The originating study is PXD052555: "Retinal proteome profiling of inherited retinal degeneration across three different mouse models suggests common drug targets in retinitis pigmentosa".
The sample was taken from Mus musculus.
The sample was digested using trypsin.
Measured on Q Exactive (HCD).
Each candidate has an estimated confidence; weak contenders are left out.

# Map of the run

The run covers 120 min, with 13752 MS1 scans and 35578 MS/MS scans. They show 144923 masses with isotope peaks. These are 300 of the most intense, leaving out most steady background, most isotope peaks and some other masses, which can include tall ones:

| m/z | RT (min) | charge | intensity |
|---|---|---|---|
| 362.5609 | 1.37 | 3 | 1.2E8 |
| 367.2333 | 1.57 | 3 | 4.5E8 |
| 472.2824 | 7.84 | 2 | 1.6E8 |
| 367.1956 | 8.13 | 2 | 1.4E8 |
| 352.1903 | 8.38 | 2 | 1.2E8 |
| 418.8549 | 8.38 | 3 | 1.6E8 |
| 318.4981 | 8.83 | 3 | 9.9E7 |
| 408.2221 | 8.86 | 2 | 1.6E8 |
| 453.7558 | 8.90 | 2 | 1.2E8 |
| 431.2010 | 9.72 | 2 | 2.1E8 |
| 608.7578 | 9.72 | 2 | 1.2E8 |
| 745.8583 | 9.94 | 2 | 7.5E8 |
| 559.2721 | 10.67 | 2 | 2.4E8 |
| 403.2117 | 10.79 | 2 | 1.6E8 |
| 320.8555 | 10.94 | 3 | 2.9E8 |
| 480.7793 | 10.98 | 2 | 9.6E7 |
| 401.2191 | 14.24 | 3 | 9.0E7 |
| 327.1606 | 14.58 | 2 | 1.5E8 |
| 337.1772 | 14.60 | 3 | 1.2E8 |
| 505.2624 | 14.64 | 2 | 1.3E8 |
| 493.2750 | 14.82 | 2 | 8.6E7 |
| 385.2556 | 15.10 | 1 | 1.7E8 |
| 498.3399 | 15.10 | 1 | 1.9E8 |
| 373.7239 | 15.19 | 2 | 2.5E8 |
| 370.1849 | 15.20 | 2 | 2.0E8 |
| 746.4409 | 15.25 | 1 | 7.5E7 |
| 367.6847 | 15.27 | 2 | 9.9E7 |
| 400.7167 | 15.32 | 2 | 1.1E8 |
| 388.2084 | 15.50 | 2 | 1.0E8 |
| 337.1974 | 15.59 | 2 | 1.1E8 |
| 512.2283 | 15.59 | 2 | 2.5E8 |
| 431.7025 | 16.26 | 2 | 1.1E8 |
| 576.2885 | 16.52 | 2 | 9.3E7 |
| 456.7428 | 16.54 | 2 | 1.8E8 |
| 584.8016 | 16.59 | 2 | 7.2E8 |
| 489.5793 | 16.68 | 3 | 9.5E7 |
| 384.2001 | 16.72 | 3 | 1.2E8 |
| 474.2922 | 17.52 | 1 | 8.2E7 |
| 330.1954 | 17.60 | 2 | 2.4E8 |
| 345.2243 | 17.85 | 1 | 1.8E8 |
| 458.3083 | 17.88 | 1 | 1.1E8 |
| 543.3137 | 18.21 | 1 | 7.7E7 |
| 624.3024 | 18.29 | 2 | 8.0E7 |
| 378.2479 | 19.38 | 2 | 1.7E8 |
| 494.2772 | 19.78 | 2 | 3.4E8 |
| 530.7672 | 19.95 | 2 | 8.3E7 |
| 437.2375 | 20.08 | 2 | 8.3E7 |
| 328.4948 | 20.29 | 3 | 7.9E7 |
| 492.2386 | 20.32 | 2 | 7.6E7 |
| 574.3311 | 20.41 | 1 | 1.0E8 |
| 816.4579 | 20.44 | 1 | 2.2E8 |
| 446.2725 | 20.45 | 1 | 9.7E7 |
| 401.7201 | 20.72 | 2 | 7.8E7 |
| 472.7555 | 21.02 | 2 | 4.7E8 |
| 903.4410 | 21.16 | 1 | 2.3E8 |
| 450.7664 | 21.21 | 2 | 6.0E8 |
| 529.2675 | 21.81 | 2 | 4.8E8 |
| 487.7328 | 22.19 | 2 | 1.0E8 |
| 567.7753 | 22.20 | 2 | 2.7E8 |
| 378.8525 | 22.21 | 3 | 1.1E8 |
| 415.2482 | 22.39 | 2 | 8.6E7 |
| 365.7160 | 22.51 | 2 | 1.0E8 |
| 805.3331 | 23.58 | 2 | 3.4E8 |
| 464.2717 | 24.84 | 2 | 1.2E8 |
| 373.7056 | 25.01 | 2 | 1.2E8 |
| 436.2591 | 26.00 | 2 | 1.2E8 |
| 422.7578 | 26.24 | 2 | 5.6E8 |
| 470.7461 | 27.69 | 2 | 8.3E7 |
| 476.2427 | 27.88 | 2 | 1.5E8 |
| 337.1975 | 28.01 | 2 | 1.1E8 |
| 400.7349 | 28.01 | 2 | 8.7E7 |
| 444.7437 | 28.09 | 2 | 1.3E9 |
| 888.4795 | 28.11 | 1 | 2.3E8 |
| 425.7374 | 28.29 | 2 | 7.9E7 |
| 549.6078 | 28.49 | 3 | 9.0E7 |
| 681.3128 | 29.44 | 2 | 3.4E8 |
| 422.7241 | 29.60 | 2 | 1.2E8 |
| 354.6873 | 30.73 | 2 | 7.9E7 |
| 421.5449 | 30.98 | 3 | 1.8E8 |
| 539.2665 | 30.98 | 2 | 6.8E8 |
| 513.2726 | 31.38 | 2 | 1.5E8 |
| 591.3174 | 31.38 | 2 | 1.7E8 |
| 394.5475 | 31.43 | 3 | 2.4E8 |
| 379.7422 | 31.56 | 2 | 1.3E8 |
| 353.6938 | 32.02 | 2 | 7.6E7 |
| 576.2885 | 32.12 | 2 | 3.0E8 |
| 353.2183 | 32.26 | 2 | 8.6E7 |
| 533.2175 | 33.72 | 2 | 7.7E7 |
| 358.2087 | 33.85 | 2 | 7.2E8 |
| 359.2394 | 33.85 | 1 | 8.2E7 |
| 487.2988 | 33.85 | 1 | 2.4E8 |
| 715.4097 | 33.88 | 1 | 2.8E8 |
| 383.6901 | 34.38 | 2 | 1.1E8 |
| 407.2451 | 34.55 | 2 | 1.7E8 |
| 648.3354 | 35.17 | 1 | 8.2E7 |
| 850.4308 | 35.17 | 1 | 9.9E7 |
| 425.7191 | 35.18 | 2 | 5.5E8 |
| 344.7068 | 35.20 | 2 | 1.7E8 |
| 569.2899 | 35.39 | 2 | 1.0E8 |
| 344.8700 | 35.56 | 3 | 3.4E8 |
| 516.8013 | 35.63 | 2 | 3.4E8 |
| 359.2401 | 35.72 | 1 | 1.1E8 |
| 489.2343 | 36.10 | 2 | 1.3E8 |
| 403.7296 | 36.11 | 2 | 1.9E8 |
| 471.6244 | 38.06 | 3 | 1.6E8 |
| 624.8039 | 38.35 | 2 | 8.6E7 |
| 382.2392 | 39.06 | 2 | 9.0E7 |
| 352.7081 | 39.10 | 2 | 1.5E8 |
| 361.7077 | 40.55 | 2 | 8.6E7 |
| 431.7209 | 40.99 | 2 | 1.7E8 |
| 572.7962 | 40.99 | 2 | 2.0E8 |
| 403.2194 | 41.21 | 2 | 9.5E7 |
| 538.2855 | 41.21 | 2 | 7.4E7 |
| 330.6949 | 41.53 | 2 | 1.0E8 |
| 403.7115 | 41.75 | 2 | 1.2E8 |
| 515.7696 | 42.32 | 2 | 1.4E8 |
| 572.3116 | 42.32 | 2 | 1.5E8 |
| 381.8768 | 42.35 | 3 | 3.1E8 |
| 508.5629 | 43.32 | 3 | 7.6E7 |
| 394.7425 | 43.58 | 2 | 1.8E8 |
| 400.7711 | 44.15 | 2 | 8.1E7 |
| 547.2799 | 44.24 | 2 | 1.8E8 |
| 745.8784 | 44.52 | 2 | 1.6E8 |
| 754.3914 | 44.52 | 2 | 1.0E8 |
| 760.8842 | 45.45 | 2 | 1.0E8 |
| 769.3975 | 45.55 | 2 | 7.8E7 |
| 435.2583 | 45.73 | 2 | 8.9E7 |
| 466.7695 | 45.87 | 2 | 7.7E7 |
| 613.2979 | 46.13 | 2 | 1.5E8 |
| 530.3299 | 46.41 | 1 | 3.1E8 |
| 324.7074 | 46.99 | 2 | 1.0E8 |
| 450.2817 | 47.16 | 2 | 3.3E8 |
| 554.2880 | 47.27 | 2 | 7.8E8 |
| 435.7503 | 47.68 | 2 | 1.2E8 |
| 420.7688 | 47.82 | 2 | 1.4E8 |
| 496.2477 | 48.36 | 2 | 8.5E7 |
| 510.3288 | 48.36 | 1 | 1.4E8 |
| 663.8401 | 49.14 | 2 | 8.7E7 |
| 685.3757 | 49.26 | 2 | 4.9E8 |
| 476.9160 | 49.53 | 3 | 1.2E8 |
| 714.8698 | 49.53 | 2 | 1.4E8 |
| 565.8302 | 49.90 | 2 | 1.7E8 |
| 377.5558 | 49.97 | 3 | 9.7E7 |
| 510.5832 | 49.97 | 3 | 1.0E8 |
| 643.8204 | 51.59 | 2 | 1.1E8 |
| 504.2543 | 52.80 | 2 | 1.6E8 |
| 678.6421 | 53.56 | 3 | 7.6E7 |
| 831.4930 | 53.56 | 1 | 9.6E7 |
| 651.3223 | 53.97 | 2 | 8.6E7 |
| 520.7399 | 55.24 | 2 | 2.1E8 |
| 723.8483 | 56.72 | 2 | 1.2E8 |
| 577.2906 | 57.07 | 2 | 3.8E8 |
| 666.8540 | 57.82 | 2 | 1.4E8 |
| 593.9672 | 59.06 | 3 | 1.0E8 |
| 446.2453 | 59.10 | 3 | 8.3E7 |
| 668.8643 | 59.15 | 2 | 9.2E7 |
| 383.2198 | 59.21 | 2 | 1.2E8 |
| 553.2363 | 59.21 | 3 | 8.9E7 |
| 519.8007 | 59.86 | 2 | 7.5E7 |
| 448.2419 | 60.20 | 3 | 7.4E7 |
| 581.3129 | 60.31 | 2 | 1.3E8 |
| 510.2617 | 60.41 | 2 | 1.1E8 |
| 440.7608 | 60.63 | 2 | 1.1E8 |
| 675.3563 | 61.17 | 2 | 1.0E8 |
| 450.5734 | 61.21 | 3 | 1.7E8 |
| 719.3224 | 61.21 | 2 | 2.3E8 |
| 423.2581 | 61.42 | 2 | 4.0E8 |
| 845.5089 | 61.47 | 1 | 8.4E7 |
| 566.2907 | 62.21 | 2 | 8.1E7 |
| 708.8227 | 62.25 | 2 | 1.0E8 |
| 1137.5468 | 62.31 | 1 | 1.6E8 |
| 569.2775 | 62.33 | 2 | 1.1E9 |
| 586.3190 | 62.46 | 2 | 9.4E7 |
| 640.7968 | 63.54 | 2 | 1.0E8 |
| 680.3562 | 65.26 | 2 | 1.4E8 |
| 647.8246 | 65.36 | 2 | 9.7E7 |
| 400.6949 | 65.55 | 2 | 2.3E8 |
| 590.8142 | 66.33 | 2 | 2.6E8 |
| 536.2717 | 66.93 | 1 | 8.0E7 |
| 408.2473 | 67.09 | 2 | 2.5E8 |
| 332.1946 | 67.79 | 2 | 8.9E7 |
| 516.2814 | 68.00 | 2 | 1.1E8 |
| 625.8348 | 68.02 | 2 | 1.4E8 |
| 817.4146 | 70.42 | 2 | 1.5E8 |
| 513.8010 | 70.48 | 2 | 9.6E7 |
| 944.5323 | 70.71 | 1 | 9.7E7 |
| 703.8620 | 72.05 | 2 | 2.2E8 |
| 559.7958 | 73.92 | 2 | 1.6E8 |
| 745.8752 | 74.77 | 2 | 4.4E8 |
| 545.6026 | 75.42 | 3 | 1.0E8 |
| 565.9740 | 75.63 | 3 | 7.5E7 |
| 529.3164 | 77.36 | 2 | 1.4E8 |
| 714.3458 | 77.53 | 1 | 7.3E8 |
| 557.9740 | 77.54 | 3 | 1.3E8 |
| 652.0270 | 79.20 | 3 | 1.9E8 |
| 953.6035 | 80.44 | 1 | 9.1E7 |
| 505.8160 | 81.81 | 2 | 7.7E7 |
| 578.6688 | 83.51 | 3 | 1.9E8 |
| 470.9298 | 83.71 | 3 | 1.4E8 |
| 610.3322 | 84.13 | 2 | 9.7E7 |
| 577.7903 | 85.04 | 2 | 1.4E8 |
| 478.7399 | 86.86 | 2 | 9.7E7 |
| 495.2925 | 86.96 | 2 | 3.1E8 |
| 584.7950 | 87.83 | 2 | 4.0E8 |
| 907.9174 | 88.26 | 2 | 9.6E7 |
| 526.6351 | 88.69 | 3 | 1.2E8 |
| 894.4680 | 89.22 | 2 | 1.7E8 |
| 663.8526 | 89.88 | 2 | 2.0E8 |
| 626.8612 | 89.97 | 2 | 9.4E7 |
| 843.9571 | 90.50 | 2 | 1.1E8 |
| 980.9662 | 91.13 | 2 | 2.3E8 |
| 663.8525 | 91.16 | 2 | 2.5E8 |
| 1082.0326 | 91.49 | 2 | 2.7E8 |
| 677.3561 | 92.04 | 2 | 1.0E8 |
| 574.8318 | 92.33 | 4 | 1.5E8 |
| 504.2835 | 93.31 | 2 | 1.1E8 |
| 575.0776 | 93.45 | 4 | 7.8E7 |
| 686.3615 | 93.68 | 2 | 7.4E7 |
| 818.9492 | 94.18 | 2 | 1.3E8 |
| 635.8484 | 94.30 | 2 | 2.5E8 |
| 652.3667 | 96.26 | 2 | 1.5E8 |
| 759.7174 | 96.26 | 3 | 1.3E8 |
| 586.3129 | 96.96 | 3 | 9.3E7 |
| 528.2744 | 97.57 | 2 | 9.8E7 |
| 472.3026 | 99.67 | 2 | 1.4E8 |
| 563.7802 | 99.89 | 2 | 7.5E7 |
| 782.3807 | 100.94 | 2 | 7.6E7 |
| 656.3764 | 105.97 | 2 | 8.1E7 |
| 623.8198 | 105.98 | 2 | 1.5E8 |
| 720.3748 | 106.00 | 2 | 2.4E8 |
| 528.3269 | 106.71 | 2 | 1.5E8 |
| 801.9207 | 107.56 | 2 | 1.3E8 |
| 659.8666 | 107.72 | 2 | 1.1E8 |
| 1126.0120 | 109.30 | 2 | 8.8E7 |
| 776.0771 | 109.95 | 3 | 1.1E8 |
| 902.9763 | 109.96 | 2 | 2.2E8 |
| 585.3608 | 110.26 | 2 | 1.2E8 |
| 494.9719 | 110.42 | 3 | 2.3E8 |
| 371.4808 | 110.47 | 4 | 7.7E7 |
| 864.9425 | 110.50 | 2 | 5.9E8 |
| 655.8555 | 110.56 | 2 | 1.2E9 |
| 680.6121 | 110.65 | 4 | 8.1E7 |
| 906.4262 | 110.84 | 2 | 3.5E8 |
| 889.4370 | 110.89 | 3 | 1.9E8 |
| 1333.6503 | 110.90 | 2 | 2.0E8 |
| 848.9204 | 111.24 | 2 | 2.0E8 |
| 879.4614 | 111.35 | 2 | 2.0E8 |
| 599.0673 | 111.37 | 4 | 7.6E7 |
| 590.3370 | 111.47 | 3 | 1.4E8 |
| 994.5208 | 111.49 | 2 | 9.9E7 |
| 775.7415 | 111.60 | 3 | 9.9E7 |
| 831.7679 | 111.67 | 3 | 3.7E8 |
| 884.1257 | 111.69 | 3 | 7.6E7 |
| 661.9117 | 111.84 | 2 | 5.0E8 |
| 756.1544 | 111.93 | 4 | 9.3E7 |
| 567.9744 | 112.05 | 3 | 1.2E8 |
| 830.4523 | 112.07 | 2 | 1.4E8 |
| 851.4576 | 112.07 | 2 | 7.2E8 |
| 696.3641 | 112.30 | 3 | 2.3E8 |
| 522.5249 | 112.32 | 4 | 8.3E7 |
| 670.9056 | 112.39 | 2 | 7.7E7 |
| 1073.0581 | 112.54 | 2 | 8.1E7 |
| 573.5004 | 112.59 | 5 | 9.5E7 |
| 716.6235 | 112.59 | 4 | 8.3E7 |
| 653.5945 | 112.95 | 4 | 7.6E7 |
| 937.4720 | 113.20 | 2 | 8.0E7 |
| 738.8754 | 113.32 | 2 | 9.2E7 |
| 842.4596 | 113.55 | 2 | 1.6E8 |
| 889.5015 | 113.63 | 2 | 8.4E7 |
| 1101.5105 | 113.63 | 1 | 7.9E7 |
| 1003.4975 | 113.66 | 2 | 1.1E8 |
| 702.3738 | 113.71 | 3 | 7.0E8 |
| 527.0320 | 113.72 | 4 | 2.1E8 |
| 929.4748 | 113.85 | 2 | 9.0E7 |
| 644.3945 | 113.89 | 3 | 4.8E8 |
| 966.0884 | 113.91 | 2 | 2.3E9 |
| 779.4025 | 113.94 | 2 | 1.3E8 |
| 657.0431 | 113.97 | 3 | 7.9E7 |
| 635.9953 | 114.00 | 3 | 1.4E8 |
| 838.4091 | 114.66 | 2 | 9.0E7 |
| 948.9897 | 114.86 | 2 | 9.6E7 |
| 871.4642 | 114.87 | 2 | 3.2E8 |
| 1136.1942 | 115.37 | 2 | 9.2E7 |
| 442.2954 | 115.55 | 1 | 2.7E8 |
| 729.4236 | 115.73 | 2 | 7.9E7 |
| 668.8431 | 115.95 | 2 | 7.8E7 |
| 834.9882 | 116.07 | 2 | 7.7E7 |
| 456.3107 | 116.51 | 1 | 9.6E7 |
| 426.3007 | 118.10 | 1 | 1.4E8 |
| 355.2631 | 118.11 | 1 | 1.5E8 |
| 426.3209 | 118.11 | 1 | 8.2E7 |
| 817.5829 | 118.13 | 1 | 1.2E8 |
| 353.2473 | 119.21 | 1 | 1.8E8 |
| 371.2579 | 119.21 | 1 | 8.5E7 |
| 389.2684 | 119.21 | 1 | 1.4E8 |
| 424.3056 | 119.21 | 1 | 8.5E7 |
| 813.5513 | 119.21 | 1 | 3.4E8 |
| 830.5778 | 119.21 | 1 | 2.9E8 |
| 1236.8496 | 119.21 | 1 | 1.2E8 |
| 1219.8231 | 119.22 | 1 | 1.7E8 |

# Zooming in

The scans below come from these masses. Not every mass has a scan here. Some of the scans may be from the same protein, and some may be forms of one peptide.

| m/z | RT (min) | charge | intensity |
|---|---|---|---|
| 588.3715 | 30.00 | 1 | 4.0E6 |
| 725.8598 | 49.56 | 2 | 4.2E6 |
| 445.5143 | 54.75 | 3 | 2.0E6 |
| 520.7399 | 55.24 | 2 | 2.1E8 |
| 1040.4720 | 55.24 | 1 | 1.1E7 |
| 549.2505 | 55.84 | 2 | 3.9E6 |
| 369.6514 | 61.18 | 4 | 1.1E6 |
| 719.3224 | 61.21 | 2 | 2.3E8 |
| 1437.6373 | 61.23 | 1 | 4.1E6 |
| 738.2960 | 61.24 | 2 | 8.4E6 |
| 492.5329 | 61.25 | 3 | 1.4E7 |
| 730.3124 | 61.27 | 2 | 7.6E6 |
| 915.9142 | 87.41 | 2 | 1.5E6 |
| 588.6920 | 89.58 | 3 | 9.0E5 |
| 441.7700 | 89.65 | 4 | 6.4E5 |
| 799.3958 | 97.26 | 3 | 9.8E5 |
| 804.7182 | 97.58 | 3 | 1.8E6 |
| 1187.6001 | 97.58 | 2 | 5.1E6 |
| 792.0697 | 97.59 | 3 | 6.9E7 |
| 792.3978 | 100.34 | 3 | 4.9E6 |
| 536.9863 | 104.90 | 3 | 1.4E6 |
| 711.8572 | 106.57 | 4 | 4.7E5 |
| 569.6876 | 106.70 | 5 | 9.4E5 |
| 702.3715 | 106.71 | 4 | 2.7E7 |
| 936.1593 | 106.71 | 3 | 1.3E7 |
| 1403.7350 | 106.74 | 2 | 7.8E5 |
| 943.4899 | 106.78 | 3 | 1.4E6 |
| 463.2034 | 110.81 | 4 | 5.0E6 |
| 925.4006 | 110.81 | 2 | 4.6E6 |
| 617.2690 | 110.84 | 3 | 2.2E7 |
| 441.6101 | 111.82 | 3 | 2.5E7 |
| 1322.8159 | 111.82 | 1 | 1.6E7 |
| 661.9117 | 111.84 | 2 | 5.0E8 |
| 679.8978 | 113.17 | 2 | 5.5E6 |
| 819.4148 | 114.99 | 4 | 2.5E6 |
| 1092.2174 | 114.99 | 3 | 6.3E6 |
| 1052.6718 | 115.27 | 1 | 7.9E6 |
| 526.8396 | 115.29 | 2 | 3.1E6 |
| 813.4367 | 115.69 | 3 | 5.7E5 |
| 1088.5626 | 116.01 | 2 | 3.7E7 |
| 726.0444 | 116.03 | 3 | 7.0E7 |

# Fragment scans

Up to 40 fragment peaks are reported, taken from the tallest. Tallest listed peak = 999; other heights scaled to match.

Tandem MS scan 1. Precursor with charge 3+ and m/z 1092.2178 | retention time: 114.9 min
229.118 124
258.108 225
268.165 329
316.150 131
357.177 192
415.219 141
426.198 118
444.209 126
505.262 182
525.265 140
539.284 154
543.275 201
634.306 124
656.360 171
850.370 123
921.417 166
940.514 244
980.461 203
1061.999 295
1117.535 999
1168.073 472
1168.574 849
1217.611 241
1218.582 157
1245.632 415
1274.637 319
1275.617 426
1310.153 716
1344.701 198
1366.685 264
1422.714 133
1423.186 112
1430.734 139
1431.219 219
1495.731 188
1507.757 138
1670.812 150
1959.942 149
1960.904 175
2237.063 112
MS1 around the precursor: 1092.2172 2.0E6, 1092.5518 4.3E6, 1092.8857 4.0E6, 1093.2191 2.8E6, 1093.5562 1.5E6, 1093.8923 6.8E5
Possible peptides:
1. VSVEQIANVVLYSSDYYVKPVASEETQEK, confident
Ions assigned: 229.118 -> internal VE; 258.108 -> internal EQ; 268.165 -> b3-H2O; 316.150 -> internal SVE; 357.177 -> internal VEQ; 415.219 -> b4; 444.209 -> internal SVEQ; 505.262 -> y4; 525.265 -> b5-H2O; 543.275 -> b5; 634.306 -> y5; 656.360 -> b6; 850.370 -> y7; 921.417 -> y8; 940.514 -> b9; 980.461 -> y17++; 1061.999 -> y18++; 1117.535 -> y10; 1168.073 -> y20++; 1168.574 -> y20++ M+1; 1217.611 -> y21++; 1245.632 -> y11; 1274.637 -> y22++; 1310.153 -> y23++; 1344.701 -> y12; 1366.685 -> y24++; 1430.734 -> y25++; 1507.757 -> y13; 1670.812 -> y14; 1959.942 -> y17

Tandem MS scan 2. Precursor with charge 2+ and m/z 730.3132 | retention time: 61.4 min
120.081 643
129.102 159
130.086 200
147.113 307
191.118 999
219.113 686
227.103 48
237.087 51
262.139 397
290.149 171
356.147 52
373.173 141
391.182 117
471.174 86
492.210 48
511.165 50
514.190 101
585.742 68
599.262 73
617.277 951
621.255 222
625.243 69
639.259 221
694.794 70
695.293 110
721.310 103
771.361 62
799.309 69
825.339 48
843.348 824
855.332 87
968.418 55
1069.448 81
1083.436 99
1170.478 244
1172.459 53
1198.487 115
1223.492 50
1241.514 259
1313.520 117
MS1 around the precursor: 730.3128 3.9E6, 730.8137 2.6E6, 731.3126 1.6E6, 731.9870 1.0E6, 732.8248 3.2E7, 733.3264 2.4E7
Possible peptides: unknown

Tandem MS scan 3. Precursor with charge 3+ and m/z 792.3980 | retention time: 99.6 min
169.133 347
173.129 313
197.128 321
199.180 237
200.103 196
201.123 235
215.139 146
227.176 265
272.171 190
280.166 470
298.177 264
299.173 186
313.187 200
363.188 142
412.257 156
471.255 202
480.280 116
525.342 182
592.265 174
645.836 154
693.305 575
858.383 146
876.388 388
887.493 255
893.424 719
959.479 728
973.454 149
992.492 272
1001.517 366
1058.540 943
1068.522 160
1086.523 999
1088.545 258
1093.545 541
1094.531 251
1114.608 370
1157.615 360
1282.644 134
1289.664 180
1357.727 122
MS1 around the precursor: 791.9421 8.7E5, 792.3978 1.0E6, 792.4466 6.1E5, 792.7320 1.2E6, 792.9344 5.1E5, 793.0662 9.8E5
Possible peptides:
1. EIYFHGEPIPVTVTVTNN[Deamidated]TDK, possible
2. EIYFHGEPIPVTVTVTN[Deamidated]NTDK, unlikely
The fragments leave the site open.
Ions assigned for the first candidate: 215.139 -> a2; 280.166 -> internal PVT-H2O; 298.177 -> internal PVT; 363.188 -> y3; 592.265 -> y5; 693.305 -> y6; 858.383 -> b7-H2O; 876.388 -> b7; 893.424 -> y8; 973.454 -> b8; 992.492 -> y9; 1058.540 -> a9; 1068.522 -> b9-H2O; 1086.523 -> b9; 1093.545 -> y10; 1282.644 -> b11; 1289.664 -> y12

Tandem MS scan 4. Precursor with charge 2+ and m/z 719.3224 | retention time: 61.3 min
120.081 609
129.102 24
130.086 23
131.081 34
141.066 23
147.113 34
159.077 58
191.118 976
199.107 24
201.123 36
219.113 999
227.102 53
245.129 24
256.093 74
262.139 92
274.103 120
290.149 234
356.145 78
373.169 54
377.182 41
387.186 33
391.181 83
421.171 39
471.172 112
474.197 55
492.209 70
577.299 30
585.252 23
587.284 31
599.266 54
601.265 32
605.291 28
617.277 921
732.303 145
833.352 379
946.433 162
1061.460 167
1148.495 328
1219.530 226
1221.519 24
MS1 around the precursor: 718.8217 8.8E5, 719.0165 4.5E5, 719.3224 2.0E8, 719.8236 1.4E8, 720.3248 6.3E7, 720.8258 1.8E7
Possible peptides:
1. AFASDITDPEEDK, confident
Ions assigned: 120.081 -> imm(F); 129.102 -> y1-H2O; 130.086 -> y1-NH3; 131.081 -> internal AS-CO; 141.066 -> internal AS-H2O; 147.113 -> y1; 159.077 -> internal AS; 191.118 -> a2; 199.107 -> internal PE-CO; 219.113 -> b2; 227.102 -> internal PE; 256.093 -> internal ASD-H2O; 262.139 -> y2; 274.103 -> internal ASD; 290.149 -> b3; 356.145 -> internal PEE; 373.169 -> y3-H2O; 377.182 -> b4; 387.186 -> internal ASDI; 391.181 -> y3; 421.171 -> internal FASD; 471.172 -> internal DPEE; 474.197 -> b5-H2O; 492.209 -> b5; 577.299 -> a6; 587.284 -> b6-H2O; 599.266 -> y5-H2O; 601.265 -> y11-H2O++; 605.291 -> b6; 617.277 -> y5; 732.303 -> y6; 833.352 -> y7; 946.433 -> y8; 1061.460 -> y9; 1148.495 -> y10; 1219.530 -> y11

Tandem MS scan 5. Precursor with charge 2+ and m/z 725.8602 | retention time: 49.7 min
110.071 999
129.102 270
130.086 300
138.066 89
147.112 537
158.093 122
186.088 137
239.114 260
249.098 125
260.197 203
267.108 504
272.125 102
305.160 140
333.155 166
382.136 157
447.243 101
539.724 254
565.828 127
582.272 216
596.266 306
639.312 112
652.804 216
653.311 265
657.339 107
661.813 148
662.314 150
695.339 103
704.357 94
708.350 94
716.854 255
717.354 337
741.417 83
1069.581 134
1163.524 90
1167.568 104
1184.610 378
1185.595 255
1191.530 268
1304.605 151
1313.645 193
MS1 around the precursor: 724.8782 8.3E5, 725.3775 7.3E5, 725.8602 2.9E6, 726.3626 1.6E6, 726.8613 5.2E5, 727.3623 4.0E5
Possible peptides: no peptide assigned

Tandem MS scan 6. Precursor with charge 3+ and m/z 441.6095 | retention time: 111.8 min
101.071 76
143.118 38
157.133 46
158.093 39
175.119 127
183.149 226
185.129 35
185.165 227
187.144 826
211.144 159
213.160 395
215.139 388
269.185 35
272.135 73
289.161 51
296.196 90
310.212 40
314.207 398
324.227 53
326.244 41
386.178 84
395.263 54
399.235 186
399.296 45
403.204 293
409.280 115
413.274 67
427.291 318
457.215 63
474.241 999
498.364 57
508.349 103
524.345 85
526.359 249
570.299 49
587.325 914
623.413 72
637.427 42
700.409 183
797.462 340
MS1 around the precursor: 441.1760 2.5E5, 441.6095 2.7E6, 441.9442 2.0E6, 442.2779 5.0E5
Possible peptides:
1. TLVLVPLLANNR, confident
Ions assigned: 157.133 -> internal LA-CO; 158.093 -> y1-NH3; 175.119 -> y1; 183.149 -> internal PL-CO; 185.129 -> internal LA; 185.165 -> internal LV-CO; 187.144 -> a2; 211.144 -> internal PL; 213.160 -> internal LV; 215.139 -> b2; 272.135 -> y2-NH3; 289.161 -> y2; 296.196 -> b3-H2O; 310.212 -> internal LVP; 314.207 -> b3; 324.227 -> internal PLL; 326.244 -> internal LVL; 386.178 -> y3-NH3; 395.263 -> internal PLLA; 399.235 -> y7++; 399.296 -> a4; 403.204 -> y3; 409.280 -> b4-H2O; 427.291 -> b4; 457.215 -> y4-NH3; 474.241 -> y4; 498.364 -> a5; 508.349 -> b5-H2O; 526.359 -> b5; 570.299 -> y5-NH3; 587.325 -> y5; 623.413 -> b6; 700.409 -> y6; 797.462 -> y7

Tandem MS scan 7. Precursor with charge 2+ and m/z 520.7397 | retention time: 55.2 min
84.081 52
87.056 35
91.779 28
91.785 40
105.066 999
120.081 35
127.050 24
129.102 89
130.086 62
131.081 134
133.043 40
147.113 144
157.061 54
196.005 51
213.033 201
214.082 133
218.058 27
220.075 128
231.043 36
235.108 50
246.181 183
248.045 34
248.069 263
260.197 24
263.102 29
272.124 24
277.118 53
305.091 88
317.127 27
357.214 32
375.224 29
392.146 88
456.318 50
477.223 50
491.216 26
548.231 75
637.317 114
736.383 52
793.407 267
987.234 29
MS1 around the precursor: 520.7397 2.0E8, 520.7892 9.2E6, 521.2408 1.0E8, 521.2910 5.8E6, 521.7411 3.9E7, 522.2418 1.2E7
Possible peptides:
1. SC[Carbamidomethyl]GVDFEVK, confident
Ions assigned: 84.081 -> imm(K-NH3); 120.081 -> imm(F); 129.102 -> y1-H2O; 130.086 -> y1-NH3; 133.043 -> imm(C(cam)); 147.113 -> y1; 220.075 -> a2; 246.181 -> y2; 248.069 -> b2; 272.124 -> internal GVD; 305.091 -> b3; 317.127 -> internal C[Carbamidomethyl]GV; 357.214 -> y3-H2O; 375.224 -> y3; 392.146 -> internal DFE; 477.223 -> y8++; 491.216 -> internal VDFE; 637.317 -> y5; 736.383 -> y6; 793.407 -> y7

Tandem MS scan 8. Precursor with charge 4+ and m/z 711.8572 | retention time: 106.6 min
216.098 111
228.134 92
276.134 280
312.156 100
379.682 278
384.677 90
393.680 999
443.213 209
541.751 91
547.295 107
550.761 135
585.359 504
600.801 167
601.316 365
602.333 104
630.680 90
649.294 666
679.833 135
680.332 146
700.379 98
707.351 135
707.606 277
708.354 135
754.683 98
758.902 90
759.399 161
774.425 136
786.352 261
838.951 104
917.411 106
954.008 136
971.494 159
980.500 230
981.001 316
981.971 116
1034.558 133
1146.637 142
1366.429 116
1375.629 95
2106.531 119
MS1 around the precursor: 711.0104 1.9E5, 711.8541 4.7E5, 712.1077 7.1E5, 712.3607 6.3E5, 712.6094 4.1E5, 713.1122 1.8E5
Possible peptides:
1. RDYVDHVSQVEPVDGVVLVDPELVK + a calcium ion in place of two protons (+37.947 Da) (site open), possible
Ions assigned: 216.098 -> internal SQ; 228.134 -> internal QV; 312.156 -> internal VDP; 384.677 -> b6-H2O++; 393.680 -> b6++; 443.213 -> b7++; 541.751 -> b9-H2O++; 550.761 -> b9++; 585.359 -> y5; 649.294 -> b5; 700.379 -> y6; 707.351 -> parent-H2O++++; 707.606 -> parent-NH3++++; 758.902 -> y14++; 759.399 -> y14++ M+1; 786.352 -> b6; 917.411 -> b16++; 971.494 -> y18-H2O++; 980.500 -> y18++; 981.001 -> y18++ M+1

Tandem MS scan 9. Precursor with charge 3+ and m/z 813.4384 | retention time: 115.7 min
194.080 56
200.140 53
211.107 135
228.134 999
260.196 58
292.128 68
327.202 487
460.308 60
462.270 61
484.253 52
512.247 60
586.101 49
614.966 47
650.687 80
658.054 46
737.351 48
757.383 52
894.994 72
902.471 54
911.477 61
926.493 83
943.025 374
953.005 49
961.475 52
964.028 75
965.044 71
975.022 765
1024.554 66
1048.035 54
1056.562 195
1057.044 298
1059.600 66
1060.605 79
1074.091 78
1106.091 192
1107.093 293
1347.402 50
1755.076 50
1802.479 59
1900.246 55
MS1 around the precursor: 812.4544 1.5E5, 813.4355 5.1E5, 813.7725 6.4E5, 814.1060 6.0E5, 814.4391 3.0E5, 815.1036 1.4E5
Possible peptides:
1. VQVYPPVGAM[Oxidation]SVLTQLQESLLK + a sodium ion in place of a proton (+21.982 Da) (site open), unlikely
2. VQVYPP[Oxidation]VGAMSVLTQLQESLLK with a sodium ion in place of a proton (+21.982 Da); the site is not settled, unlikely
The fragments leave the site open.
Ions assigned for the first candidate: 200.140 -> a2; 211.107 -> b2-NH3; 228.134 -> b2; 260.196 -> y2; 327.202 -> b3; 460.308 -> y4; 926.493 -> y17++; 943.025 -> y18-CH4SO++; 975.022 -> y18++; 1024.554 -> y19-CH4SO++; 1048.035 -> y19-NH3++; 1056.562 -> y19++; 1074.091 -> y20-CH4SO++; 1106.091 -> y20++

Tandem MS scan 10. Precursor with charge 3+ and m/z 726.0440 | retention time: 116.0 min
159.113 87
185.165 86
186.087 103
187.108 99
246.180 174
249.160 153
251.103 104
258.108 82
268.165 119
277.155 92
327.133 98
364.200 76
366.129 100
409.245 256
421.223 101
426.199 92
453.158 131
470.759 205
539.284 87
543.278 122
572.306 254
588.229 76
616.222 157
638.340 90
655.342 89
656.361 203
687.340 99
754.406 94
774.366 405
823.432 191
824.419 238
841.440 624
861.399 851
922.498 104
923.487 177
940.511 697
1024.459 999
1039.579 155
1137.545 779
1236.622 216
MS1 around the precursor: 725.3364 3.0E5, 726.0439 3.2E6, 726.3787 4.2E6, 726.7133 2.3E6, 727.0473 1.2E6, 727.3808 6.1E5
Against scan 1, this peptide measures about 1098.52 Da lighter. The peaks in common include scan 1's b5, b6 and b9. Moved by the same mass: scan 1's y12 to 246.180 (y2 here), y13 to 409.245 (y3 here).
Possible peptides:
1. VSVEQIANVVLYSSDYYVK, confident
Ions assigned: 159.113 -> a2; 186.087 -> internal AN; 187.108 -> b2; 246.180 -> y2; 249.160 -> internal LY-CO; 251.103 -> internal YS; 258.108 -> internal EQ; 268.165 -> b3-H2O; 277.155 -> internal LY; 327.133 -> internal YY; 366.129 -> internal SDY; 409.245 -> y3; 426.199 -> internal YYV; 453.158 -> internal YSSD; 543.278 -> b5; 572.306 -> y4; 656.361 -> b6; 687.340 -> y5; 774.366 -> y6; 823.432 -> b8-H2O; 824.419 -> b8-NH3; 841.440 -> b8; 861.399 -> y7; 922.498 -> b9-H2O; 923.487 -> b9-NH3; 940.511 -> b9; 1024.459 -> y8; 1039.579 -> b10; 1137.545 -> y9; 1236.622 -> y10

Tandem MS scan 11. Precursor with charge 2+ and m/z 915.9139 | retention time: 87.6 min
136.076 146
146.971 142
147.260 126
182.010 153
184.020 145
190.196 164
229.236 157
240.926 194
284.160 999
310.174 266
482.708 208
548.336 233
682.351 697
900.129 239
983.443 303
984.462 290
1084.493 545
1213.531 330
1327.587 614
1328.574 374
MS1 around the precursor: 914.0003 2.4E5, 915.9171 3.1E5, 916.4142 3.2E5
Possible peptides: no confident match

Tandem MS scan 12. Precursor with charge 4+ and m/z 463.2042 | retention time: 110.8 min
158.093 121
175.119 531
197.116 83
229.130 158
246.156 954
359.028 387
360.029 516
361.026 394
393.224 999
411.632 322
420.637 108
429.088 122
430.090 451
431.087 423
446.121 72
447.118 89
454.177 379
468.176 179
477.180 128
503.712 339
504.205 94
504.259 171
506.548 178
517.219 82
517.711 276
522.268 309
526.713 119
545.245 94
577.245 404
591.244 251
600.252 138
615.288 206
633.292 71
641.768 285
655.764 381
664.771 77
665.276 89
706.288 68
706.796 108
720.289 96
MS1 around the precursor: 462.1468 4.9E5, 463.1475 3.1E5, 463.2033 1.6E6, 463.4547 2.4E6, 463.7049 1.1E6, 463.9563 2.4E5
Possible peptides:
1. ESVQDENLVFEEFAR with a calcium ion in place of two protons (+37.947 Da); the site is not settled, possible
Ions assigned: 158.093 -> y1-NH3; 175.119 -> y1; 197.116 -> y3++; 229.130 -> y2-NH3; 246.156 -> y2; 393.224 -> y3; 504.259 -> y4-H2O; 522.268 -> y4

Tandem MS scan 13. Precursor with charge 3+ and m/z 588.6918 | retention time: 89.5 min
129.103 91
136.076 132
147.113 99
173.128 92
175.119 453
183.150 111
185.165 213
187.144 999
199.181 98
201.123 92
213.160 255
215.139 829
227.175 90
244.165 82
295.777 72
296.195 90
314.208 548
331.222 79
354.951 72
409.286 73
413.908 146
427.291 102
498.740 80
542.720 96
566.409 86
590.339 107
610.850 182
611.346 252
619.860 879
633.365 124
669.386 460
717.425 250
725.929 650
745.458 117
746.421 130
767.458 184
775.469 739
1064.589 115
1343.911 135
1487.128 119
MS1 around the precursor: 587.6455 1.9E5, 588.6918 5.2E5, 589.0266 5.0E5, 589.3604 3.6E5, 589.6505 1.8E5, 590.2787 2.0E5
Compared with scan 6, the neutral mass is about 441.25 Da heavier. Shared peaks include scan 6's b2, b3, b4 and y1. Moved by the same mass, divided by the ion's charge: scan 6's y7++ to 619.860 (y10++ here).
Possible peptides:
1. TLVLVPLLANNRERR, probable
Ions assigned: 175.119 -> y1; 185.165 -> internal LV-CO; 187.144 -> a2; 199.181 -> internal LL-CO; 213.160 -> internal LV; 215.139 -> b2; 227.175 -> internal LL; 296.195 -> b3-H2O; 314.208 -> b3; 331.222 -> y2; 409.286 -> b4-H2O; 427.291 -> b4; 610.850 -> y10-H2O++; 611.346 -> y10-NH3++; 619.860 -> y10++; 669.386 -> y11++; 717.425 -> b13++; 725.929 -> y12++; 775.469 -> y13++

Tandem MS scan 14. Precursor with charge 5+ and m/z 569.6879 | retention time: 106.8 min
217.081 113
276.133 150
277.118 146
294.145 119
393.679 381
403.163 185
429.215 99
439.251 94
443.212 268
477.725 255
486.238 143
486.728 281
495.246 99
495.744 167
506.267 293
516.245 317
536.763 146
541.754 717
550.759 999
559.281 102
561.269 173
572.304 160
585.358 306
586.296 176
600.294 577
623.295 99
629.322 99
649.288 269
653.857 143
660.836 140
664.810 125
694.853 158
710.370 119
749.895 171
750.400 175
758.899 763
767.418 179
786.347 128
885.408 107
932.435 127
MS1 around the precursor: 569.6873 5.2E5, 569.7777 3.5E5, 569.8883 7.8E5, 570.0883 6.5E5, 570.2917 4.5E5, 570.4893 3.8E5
Possible peptides:
1. RDYVDHVSQVEPVDGVVLVDPELVK with a calcium ion in place of two protons (+37.947 Da); the site is not settled, possible
Ions assigned: 393.679 -> b6++; 443.212 -> b7++; 477.725 -> b8-H2O++; 486.728 -> b8++; 516.245 -> b4-H2O; 541.754 -> b9-H2O++; 550.759 -> b9++; 600.294 -> b10++; 623.295 -> y5; 649.288 -> b5; 660.836 -> y12++; 664.810 -> b11++; 710.370 -> y13++; 749.895 -> y14-H2O++; 750.400 -> y14-H2O++ M+1; 758.899 -> y14++; 786.347 -> b6; 885.408 -> b7

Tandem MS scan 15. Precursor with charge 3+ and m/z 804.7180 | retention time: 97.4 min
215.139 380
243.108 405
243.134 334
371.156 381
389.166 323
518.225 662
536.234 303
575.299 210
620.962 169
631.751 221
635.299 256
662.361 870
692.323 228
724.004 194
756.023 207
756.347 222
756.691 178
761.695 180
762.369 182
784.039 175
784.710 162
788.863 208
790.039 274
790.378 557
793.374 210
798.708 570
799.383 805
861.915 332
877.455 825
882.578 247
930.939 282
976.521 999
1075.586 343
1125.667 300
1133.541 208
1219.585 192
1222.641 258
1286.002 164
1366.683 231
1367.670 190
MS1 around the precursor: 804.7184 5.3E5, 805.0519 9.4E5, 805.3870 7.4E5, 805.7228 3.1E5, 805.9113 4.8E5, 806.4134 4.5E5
Possible peptides: no reliable match

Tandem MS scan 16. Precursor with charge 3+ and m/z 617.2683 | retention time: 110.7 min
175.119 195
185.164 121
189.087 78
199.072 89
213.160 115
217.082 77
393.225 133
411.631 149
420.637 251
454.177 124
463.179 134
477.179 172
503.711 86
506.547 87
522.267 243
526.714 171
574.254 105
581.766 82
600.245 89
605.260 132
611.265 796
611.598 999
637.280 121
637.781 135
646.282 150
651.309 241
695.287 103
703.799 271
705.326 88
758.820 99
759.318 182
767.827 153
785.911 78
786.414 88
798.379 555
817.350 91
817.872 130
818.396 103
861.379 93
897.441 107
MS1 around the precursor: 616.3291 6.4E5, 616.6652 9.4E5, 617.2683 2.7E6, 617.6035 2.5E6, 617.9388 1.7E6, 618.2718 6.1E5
Possible peptides:
1. ESVQDENLVFEEFAR with a calcium ion in place of two protons (+37.947 Da) (unlocalised), probable
Ions assigned: 175.119 -> y1; 185.164 -> internal LV-CO; 189.087 -> a2; 199.072 -> b2-H2O; 213.160 -> internal LV; 217.082 -> b2; 393.225 -> y3; 522.267 -> y4; 574.254 -> y14+++; 611.265 -> parent-H2O+++; 611.598 -> parent-NH3+++; 637.280 -> y10-H2O++; 637.781 -> y10-H2O++ M+1; 646.282 -> y10++; 651.309 -> y5; 695.287 -> y11-NH3++; 703.799 -> y11++; 758.820 -> y12-H2O++; 759.318 -> y12-NH3++; 767.827 -> y12++; 798.379 -> y6; 897.441 -> y7

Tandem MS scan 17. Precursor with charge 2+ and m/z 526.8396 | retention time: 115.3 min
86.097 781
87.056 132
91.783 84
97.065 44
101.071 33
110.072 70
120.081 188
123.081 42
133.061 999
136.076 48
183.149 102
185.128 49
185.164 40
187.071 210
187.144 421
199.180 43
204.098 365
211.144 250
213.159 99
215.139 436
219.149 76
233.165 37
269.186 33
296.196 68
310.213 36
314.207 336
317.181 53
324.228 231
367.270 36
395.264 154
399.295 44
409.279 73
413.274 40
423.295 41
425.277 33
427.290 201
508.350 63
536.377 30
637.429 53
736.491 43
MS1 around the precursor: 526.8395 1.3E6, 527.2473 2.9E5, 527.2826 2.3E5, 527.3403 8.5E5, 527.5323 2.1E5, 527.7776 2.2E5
Against scan 6, the neutral mass is about 270.14 Da lighter. Shared peaks include that scan's b2, b3 and b4. Moved by the same mass: scan 6's y3 to 133.061 (y1 here), y4 to 204.098 (y2 here), y5 to 317.181 (y3 here).
Possible peptides:
1. TLVLVPLLAN, confident
Ions assigned: 86.097 -> imm(L/I); 87.056 -> imm(N); 133.061 -> y1; 183.149 -> internal PL-CO; 185.128 -> internal LA; 185.164 -> internal LV-CO; 187.071 -> y2-NH3; 187.144 -> a2; 204.098 -> y2; 211.144 -> internal PL; 213.159 -> internal LV; 215.139 -> b2; 296.196 -> b3-H2O; 310.213 -> internal LVP; 314.207 -> b3; 317.181 -> y3; 324.228 -> internal PLL; 395.264 -> internal PLLA; 399.295 -> a4; 409.279 -> b4-H2O; 423.295 -> internal LVPL; 427.290 -> b4; 508.350 -> b5-H2O; 736.491 -> b7

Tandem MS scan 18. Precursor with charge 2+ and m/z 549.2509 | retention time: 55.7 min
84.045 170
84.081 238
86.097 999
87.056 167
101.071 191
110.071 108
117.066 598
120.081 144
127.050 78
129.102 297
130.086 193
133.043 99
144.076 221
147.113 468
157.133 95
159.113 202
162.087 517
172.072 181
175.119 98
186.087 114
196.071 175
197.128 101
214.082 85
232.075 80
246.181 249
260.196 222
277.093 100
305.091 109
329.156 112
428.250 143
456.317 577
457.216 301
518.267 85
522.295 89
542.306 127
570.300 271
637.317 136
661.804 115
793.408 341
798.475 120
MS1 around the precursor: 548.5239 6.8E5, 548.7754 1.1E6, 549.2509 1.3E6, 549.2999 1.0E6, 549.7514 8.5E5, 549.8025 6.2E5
Compared with scan 7, the neutral mass is about 57.02 Da heavier. The peaks in common include that scan's y1, y2, y5 and y7. Moved by the same mass: that scan's b2 to 305.091.
Possible peptides:
1. [Carbamidomethyl]-SC[Carbamidomethyl]GVDFEVK, likely
Ions assigned: 84.045 -> imm(E-H2O); 84.081 -> imm(K-NH3); 117.066 -> a1; 120.081 -> imm(F); 129.102 -> y1-H2O; 130.086 -> y1-NH3; 133.043 -> imm(C(cam)); 147.113 -> y1; 246.181 -> y2; 277.093 -> a2; 305.091 -> b2; 522.295 -> y4; 637.317 -> y5; 793.408 -> y7

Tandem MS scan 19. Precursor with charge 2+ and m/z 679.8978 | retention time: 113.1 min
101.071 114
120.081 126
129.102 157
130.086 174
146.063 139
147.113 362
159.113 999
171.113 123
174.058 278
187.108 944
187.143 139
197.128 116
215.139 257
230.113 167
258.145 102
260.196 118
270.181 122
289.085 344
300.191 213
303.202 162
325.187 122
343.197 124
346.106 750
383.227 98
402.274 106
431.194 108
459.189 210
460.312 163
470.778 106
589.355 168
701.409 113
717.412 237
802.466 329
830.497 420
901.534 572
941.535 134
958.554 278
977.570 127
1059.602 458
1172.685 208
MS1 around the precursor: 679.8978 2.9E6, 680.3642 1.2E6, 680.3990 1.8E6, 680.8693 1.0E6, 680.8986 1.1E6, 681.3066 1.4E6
Possible peptides:
1. SVLTQLQESLLK, confident
Ions assigned: 101.071 -> imm(Q); 129.102 -> y1-H2O; 130.086 -> y1-NH3; 147.113 -> y1; 159.113 -> a2; 187.108 -> b2; 187.143 -> internal LT-CO; 197.128 -> internal LT-H2O; 215.139 -> internal LT; 230.113 -> internal TQ; 260.196 -> y2; 300.191 -> b3; 325.187 -> internal LTQ-H2O; 343.197 -> internal LTQ; 383.227 -> b4-H2O; 460.312 -> y4; 470.778 -> y8-H2O++; 589.355 -> y5; 717.412 -> y6; 830.497 -> y7; 941.535 -> y8-NH3; 958.554 -> y8; 1059.602 -> y9; 1172.685 -> y10

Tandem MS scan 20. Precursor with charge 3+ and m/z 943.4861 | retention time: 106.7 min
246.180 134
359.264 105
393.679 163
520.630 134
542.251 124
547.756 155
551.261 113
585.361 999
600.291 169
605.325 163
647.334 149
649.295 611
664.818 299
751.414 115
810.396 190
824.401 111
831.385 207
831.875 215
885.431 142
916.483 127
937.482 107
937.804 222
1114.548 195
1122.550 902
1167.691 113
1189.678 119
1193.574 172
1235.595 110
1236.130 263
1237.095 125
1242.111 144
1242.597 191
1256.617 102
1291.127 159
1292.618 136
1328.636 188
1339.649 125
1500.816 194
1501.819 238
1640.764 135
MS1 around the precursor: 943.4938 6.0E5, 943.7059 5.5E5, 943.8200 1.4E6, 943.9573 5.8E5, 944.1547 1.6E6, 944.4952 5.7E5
Possible peptides:
1. RDYVDHVSQVEPVDGVVLVDPELVK + a sodium ion in place of a proton (+21.982 Da) (site open), possible
Ions assigned: 246.180 -> y2; 359.264 -> y3; 393.679 -> b6++; 542.251 -> b9-NH3++; 585.361 -> y5; 600.291 -> b10++; 649.295 -> b5; 664.818 -> b11++; 831.385 -> b14++; 885.431 -> b7; 937.482 -> parent-H2O+++; 937.804 -> parent-NH3+++; 1122.550 -> b20++; 1167.691 -> y11; 1235.595 -> b22++; 1328.636 -> b11; 1500.816 -> y14; 1501.819 -> y14 M+1

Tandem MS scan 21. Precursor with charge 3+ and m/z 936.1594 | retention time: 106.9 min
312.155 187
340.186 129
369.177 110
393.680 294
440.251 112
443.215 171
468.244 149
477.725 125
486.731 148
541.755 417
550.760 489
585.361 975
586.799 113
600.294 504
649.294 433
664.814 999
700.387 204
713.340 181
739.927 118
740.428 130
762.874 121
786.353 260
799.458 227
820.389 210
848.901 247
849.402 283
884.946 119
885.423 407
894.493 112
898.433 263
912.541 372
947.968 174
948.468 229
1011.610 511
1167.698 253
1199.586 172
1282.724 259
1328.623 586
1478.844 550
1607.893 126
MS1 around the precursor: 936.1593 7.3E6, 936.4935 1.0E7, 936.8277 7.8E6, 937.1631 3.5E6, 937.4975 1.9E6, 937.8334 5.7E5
Possible peptides:
1. RDYVDHVSQVEPVDGVVLVDPELVK, confident
Ions assigned: 312.155 -> internal PVD; 340.186 -> internal PEL; 369.177 -> internal PVDG; 393.680 -> b6++; 443.215 -> b7++; 468.244 -> internal PVDGV; 477.725 -> b8-H2O++; 486.731 -> b8++; 541.755 -> b9-H2O++; 550.760 -> b9++; 585.361 -> y5; 600.294 -> b10++; 649.294 -> b5; 664.814 -> b11++; 700.387 -> y6; 713.340 -> b12++; 739.927 -> y14++; 740.428 -> y14++ M+1; 762.874 -> b13++; 786.353 -> b6; 799.458 -> y7; 820.389 -> b14++; 848.901 -> b15++; 849.402 -> b15++ M+1; 885.423 -> b7; 898.433 -> b16++; 912.541 -> y8; 947.968 -> b17++; 948.468 -> b17++ M+1; 1011.610 -> y9; 1167.698 -> y11; 1199.586 -> b10; 1282.724 -> y12; 1328.623 -> b11; 1478.844 -> y14; 1607.893 -> y15

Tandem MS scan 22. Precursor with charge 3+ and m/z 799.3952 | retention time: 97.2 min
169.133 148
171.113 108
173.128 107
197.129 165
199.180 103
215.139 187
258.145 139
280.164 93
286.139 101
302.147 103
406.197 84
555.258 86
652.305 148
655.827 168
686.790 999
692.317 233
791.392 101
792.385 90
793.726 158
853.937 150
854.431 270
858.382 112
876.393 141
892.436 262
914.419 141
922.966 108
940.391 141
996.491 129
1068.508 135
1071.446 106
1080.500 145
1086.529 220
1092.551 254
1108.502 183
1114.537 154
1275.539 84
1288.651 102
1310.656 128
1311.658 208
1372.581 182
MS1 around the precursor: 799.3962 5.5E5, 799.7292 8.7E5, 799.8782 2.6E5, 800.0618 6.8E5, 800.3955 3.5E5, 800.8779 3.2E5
Possible peptides: no confident match

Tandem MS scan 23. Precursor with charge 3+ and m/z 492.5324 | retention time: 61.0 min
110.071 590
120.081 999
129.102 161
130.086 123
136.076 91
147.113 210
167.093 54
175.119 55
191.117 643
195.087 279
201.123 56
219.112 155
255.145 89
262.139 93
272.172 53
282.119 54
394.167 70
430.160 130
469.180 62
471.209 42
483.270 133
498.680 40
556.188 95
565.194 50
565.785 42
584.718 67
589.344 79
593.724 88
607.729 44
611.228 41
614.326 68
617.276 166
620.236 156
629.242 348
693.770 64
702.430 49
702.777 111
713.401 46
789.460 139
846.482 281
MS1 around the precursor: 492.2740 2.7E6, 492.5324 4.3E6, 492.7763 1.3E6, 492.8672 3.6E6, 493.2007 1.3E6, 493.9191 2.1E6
Compared with scan 4, the neutral mass is about 37.95 Da heavier. Recurring here: that scan's b2, y1, y2 and y5.
Possible peptides:
1. AFASDITDPEEDK and a calcium ion in place of two protons (+37.947 Da), position not fixed by the fragments, probable
Ions assigned: 120.081 -> imm(F); 129.102 -> y1-H2O; 130.086 -> y1-NH3; 147.113 -> y1; 191.117 -> a2; 219.112 -> b2; 262.139 -> y2; 584.718 -> y10-H2O++; 593.724 -> y10++; 617.276 -> y5; 620.236 -> y11-H2O++; 629.242 -> y11++; 693.770 -> y12-H2O++; 702.777 -> y12++

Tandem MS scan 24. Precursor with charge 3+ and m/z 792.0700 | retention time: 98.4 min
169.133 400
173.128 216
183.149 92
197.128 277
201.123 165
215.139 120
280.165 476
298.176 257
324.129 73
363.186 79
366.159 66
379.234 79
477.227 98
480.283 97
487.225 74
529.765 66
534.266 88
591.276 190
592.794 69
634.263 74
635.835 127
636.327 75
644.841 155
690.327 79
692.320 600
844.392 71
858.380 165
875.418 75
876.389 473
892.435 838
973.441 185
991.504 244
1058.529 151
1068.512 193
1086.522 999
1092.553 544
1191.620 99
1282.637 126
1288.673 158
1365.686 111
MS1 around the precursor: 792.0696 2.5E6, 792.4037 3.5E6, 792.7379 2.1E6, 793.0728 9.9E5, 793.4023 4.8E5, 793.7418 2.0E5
Possible peptides:
1. EIYFHGEPIPVTVTVTNNTDK, confident
Ions assigned: 169.133 -> internal PV-CO; 173.128 -> internal VT-CO; 197.128 -> internal PV; 201.123 -> internal VT; 215.139 -> a2; 280.165 -> internal PVT-H2O; 298.176 -> internal PVT; 324.129 -> internal HGE; 363.186 -> y3; 477.227 -> y4; 487.225 -> b8++; 591.276 -> y5; 635.835 -> y12-H2O++; 636.327 -> y12-NH3++; 644.841 -> y12++; 690.327 -> b5; 692.320 -> y6; 858.380 -> b7-H2O; 876.389 -> b7; 892.435 -> y8; 973.441 -> b8; 991.504 -> y9; 1058.529 -> a9; 1068.512 -> b9-H2O; 1086.522 -> b9; 1092.553 -> y10; 1191.620 -> y11; 1282.637 -> b11; 1288.673 -> y12; 1365.686 -> b12-H2O

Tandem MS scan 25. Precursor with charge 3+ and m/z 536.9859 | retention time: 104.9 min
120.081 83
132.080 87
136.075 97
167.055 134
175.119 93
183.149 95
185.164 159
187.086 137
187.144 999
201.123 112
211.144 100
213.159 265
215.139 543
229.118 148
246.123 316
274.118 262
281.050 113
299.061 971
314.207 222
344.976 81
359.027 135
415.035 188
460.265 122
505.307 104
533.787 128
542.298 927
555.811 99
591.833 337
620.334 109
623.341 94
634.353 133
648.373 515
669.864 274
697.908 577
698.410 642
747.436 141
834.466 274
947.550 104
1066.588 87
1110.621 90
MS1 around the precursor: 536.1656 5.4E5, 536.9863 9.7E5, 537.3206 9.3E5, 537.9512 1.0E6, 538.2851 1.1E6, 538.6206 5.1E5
Against scan 13, the neutral mass is about 155.12 Da lighter. Recurring here: that scan's b2, b3 and y1. Moved by the same mass, divided by the ion's charge: that scan's y10++ to 542.298 (y9++ here), y11++ to 591.833 (y10++ here), y12++ to 648.373 (y11++ here), y13++ to 697.908 (y12++ here).
Possible peptides:
1. TLVLVPLLANN[Deamidated]RER, likely
2. TLVLVPLLAN[Deamidated]NRER, unlikely
The fragments leave the site open.
Ions assigned for the first candidate: 175.119 -> y1; 183.149 -> internal PL-CO; 185.164 -> internal LV-CO; 187.144 -> a2; 211.144 -> internal PL; 213.159 -> internal LV; 215.139 -> b2; 314.207 -> b3; 460.265 -> y3; 533.787 -> y9-NH3++; 542.298 -> y9++; 591.833 -> y10++; 648.373 -> y11++; 697.908 -> y12++; 698.410 -> y12++ M+1

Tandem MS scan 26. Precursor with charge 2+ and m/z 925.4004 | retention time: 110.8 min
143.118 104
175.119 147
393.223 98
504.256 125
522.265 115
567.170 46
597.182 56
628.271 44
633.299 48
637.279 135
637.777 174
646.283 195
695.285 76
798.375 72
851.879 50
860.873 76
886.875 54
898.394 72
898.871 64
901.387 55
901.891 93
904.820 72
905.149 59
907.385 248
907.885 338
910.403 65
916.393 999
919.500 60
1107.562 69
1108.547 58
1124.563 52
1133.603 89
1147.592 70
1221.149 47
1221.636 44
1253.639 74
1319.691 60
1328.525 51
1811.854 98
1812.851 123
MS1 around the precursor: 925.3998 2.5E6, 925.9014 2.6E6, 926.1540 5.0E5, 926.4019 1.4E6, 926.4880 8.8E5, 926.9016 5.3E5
Possible peptides:
1. ESVQDENLVFEEFAR with a calcium ion in place of two protons (+37.947 Da) (unlocalised), possible
Ions assigned: 175.119 -> y1; 393.223 -> y3; 504.256 -> y4-H2O; 522.265 -> y4; 597.182 -> b5; 633.299 -> y5-H2O; 798.375 -> y6; 916.393 -> parent-H2O++; 1124.563 -> y9; 1328.525 -> b11

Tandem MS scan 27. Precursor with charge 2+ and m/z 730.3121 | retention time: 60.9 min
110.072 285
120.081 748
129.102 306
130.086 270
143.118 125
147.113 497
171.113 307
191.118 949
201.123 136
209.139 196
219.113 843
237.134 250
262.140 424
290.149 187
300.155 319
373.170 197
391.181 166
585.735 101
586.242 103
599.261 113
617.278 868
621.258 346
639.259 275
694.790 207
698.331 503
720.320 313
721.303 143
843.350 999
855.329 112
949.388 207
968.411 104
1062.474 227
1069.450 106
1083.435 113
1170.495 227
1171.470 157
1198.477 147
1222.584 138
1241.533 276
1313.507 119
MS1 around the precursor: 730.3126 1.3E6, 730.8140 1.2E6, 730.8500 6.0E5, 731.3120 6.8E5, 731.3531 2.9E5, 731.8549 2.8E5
Relative to scan 4, the neutral mass is about 21.98 Da heavier. Recurring here: that scan's b2, b3, y1, y2, y3 and y5. Shifted by that mass: that scan's y7 to 855.329, y8 to 968.411, y9 to 1083.435, y10 to 1170.495, y11 to 1241.533.
Possible peptides:
1. AFASDITDPEEDK, carrying a sodium ion in place of a proton (+21.982 Da) at an undetermined site, probable
Ions assigned: 120.081 -> imm(F); 129.102 -> y1-H2O; 130.086 -> y1-NH3; 147.113 -> y1; 191.118 -> a2; 219.113 -> b2; 262.140 -> y2; 290.149 -> b3; 373.170 -> y3-H2O; 391.181 -> y3; 585.735 -> y10++; 586.242 -> y10++ M+1; 599.261 -> y5-H2O; 617.278 -> y5; 621.258 -> y11++; 694.790 -> y12++; 721.303 -> parent-H2O++; 843.350 -> b8; 855.329 -> y7; 968.411 -> y8; 1069.450 -> b10; 1083.435 -> y9; 1170.495 -> y10; 1198.477 -> b11; 1241.533 -> y11; 1313.507 -> b12

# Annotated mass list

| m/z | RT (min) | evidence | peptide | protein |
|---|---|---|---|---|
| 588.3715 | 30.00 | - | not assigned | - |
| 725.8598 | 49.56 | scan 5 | not assigned | - |
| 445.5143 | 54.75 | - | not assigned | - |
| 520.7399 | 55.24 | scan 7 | SC[Carbamidomethyl]GVDFEVK | Sag |
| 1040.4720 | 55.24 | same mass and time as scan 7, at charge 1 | SC[Carbamidomethyl]GVDFEVK | Sag |
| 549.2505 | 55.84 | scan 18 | [Carbamidomethyl]-SC[Carbamidomethyl]GVDFEVK (uncertain) | Sag, if the peptide is right |
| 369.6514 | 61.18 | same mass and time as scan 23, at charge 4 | AFASDITDPEEDK + a calcium ion in place of two protons (+37.947 Da) (site open) | Sag |
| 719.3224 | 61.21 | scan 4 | AFASDITDPEEDK | Sag |
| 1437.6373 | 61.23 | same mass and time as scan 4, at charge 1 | AFASDITDPEEDK | Sag |
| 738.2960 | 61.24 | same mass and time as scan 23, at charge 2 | AFASDITDPEEDK and a calcium ion in place of two protons (+37.947 Da), position not fixed by the fragments | Sag |
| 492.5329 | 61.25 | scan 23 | AFASDITDPEEDK with a calcium ion in place of two protons (+37.947 Da); the site is not settled | Sag |
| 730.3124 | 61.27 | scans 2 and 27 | AFASDITDPEEDK plus a sodium ion in place of a proton (+21.982 Da), site not determined | Sag |
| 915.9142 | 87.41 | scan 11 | not assigned | - |
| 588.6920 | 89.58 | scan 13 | TLVLVPLLANNRERR | Sag |
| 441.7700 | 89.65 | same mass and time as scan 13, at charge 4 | TLVLVPLLANNRERR | Sag |
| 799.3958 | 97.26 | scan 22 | not assigned | - |
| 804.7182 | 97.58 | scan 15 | not assigned | - |
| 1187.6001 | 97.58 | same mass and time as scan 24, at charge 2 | EIYFHGEPIPVTVTVTNNTDK | Sag |
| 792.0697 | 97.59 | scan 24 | EIYFHGEPIPVTVTVTNNTDK | Sag |
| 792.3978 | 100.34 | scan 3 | EIYFHGEPIPVTVTVTNN[Deamidated]TDK (site uncertain) | Sag |
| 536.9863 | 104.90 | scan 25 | TLVLVPLLANN[Deamidated]RER (site uncertain) | Sag |
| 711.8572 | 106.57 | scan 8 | RDYVDHVSQVEPVDGVVLVDPELVK with a calcium ion in place of two protons (+37.947 Da); the site is not settled (only a guess) | Sag, if the peptide is right |
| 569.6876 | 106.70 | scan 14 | RDYVDHVSQVEPVDGVVLVDPELVK, carrying a calcium ion in place of two protons (+37.947 Da) at an undetermined site (only a guess) | Sag, if the peptide is right |
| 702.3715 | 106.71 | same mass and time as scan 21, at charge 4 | RDYVDHVSQVEPVDGVVLVDPELVK | Sag |
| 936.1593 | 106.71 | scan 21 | RDYVDHVSQVEPVDGVVLVDPELVK | Sag |
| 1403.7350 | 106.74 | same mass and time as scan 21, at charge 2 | RDYVDHVSQVEPVDGVVLVDPELVK | Sag |
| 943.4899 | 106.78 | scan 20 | RDYVDHVSQVEPVDGVVLVDPELVK with a sodium ion in place of a proton (+21.982 Da); the site is not settled (only a guess) | Sag, if the peptide is right |
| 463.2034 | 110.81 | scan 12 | ESVQDENLVFEEFAR + a calcium ion in place of two protons (+37.947 Da) (site open) (only a guess) | Sag, if the peptide is right |
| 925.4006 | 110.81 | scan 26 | ESVQDENLVFEEFAR and a calcium ion in place of two protons (+37.947 Da), position not fixed by the fragments (only a guess) | Sag, if the peptide is right |
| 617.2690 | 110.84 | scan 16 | ESVQDENLVFEEFAR + a calcium ion in place of two protons (+37.947 Da) (site open) | Sag |
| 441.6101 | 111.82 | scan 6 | TLVLVPLLANNR | Sag |
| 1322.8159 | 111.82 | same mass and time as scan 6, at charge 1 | TLVLVPLLANNR | Sag |
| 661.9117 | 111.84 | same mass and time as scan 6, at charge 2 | TLVLVPLLANNR | Sag |
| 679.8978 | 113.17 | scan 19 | SVLTQLQESLLK | Sag |
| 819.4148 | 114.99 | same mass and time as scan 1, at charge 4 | VSVEQIANVVLYSSDYYVKPVASEETQEK | Sag |
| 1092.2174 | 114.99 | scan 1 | VSVEQIANVVLYSSDYYVKPVASEETQEK | Sag |
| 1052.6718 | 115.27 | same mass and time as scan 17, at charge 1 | TLVLVPLLAN | Sag |
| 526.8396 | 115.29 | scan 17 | TLVLVPLLAN | Sag |
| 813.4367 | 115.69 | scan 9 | VQVYPPVGAM[Oxidation]SVLTQLQESLLK and a sodium ion in place of a proton (+21.982 Da), position not fixed by the fragments (only a guess) | Sag, if the peptide is right |
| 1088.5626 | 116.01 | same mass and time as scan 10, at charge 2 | VSVEQIANVVLYSSDYYVK | Sag |
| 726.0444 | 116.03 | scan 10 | VSVEQIANVVLYSSDYYVK | Sag |

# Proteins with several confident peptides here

- Scans 1, 3, 4, 6, 7, 10, 13, 16, 17, 19, 21, 23, 24, 25 and 27: 12 peptides of S-arrestin (Sag, P20443). These scans cover residues 30-54, 99-110, 143-164, 213-233, 240-268, 278-292 and 367-381 of its 403 residues. Scans 8, 9, 12, 14, 18, 20 and 26 may belong here too.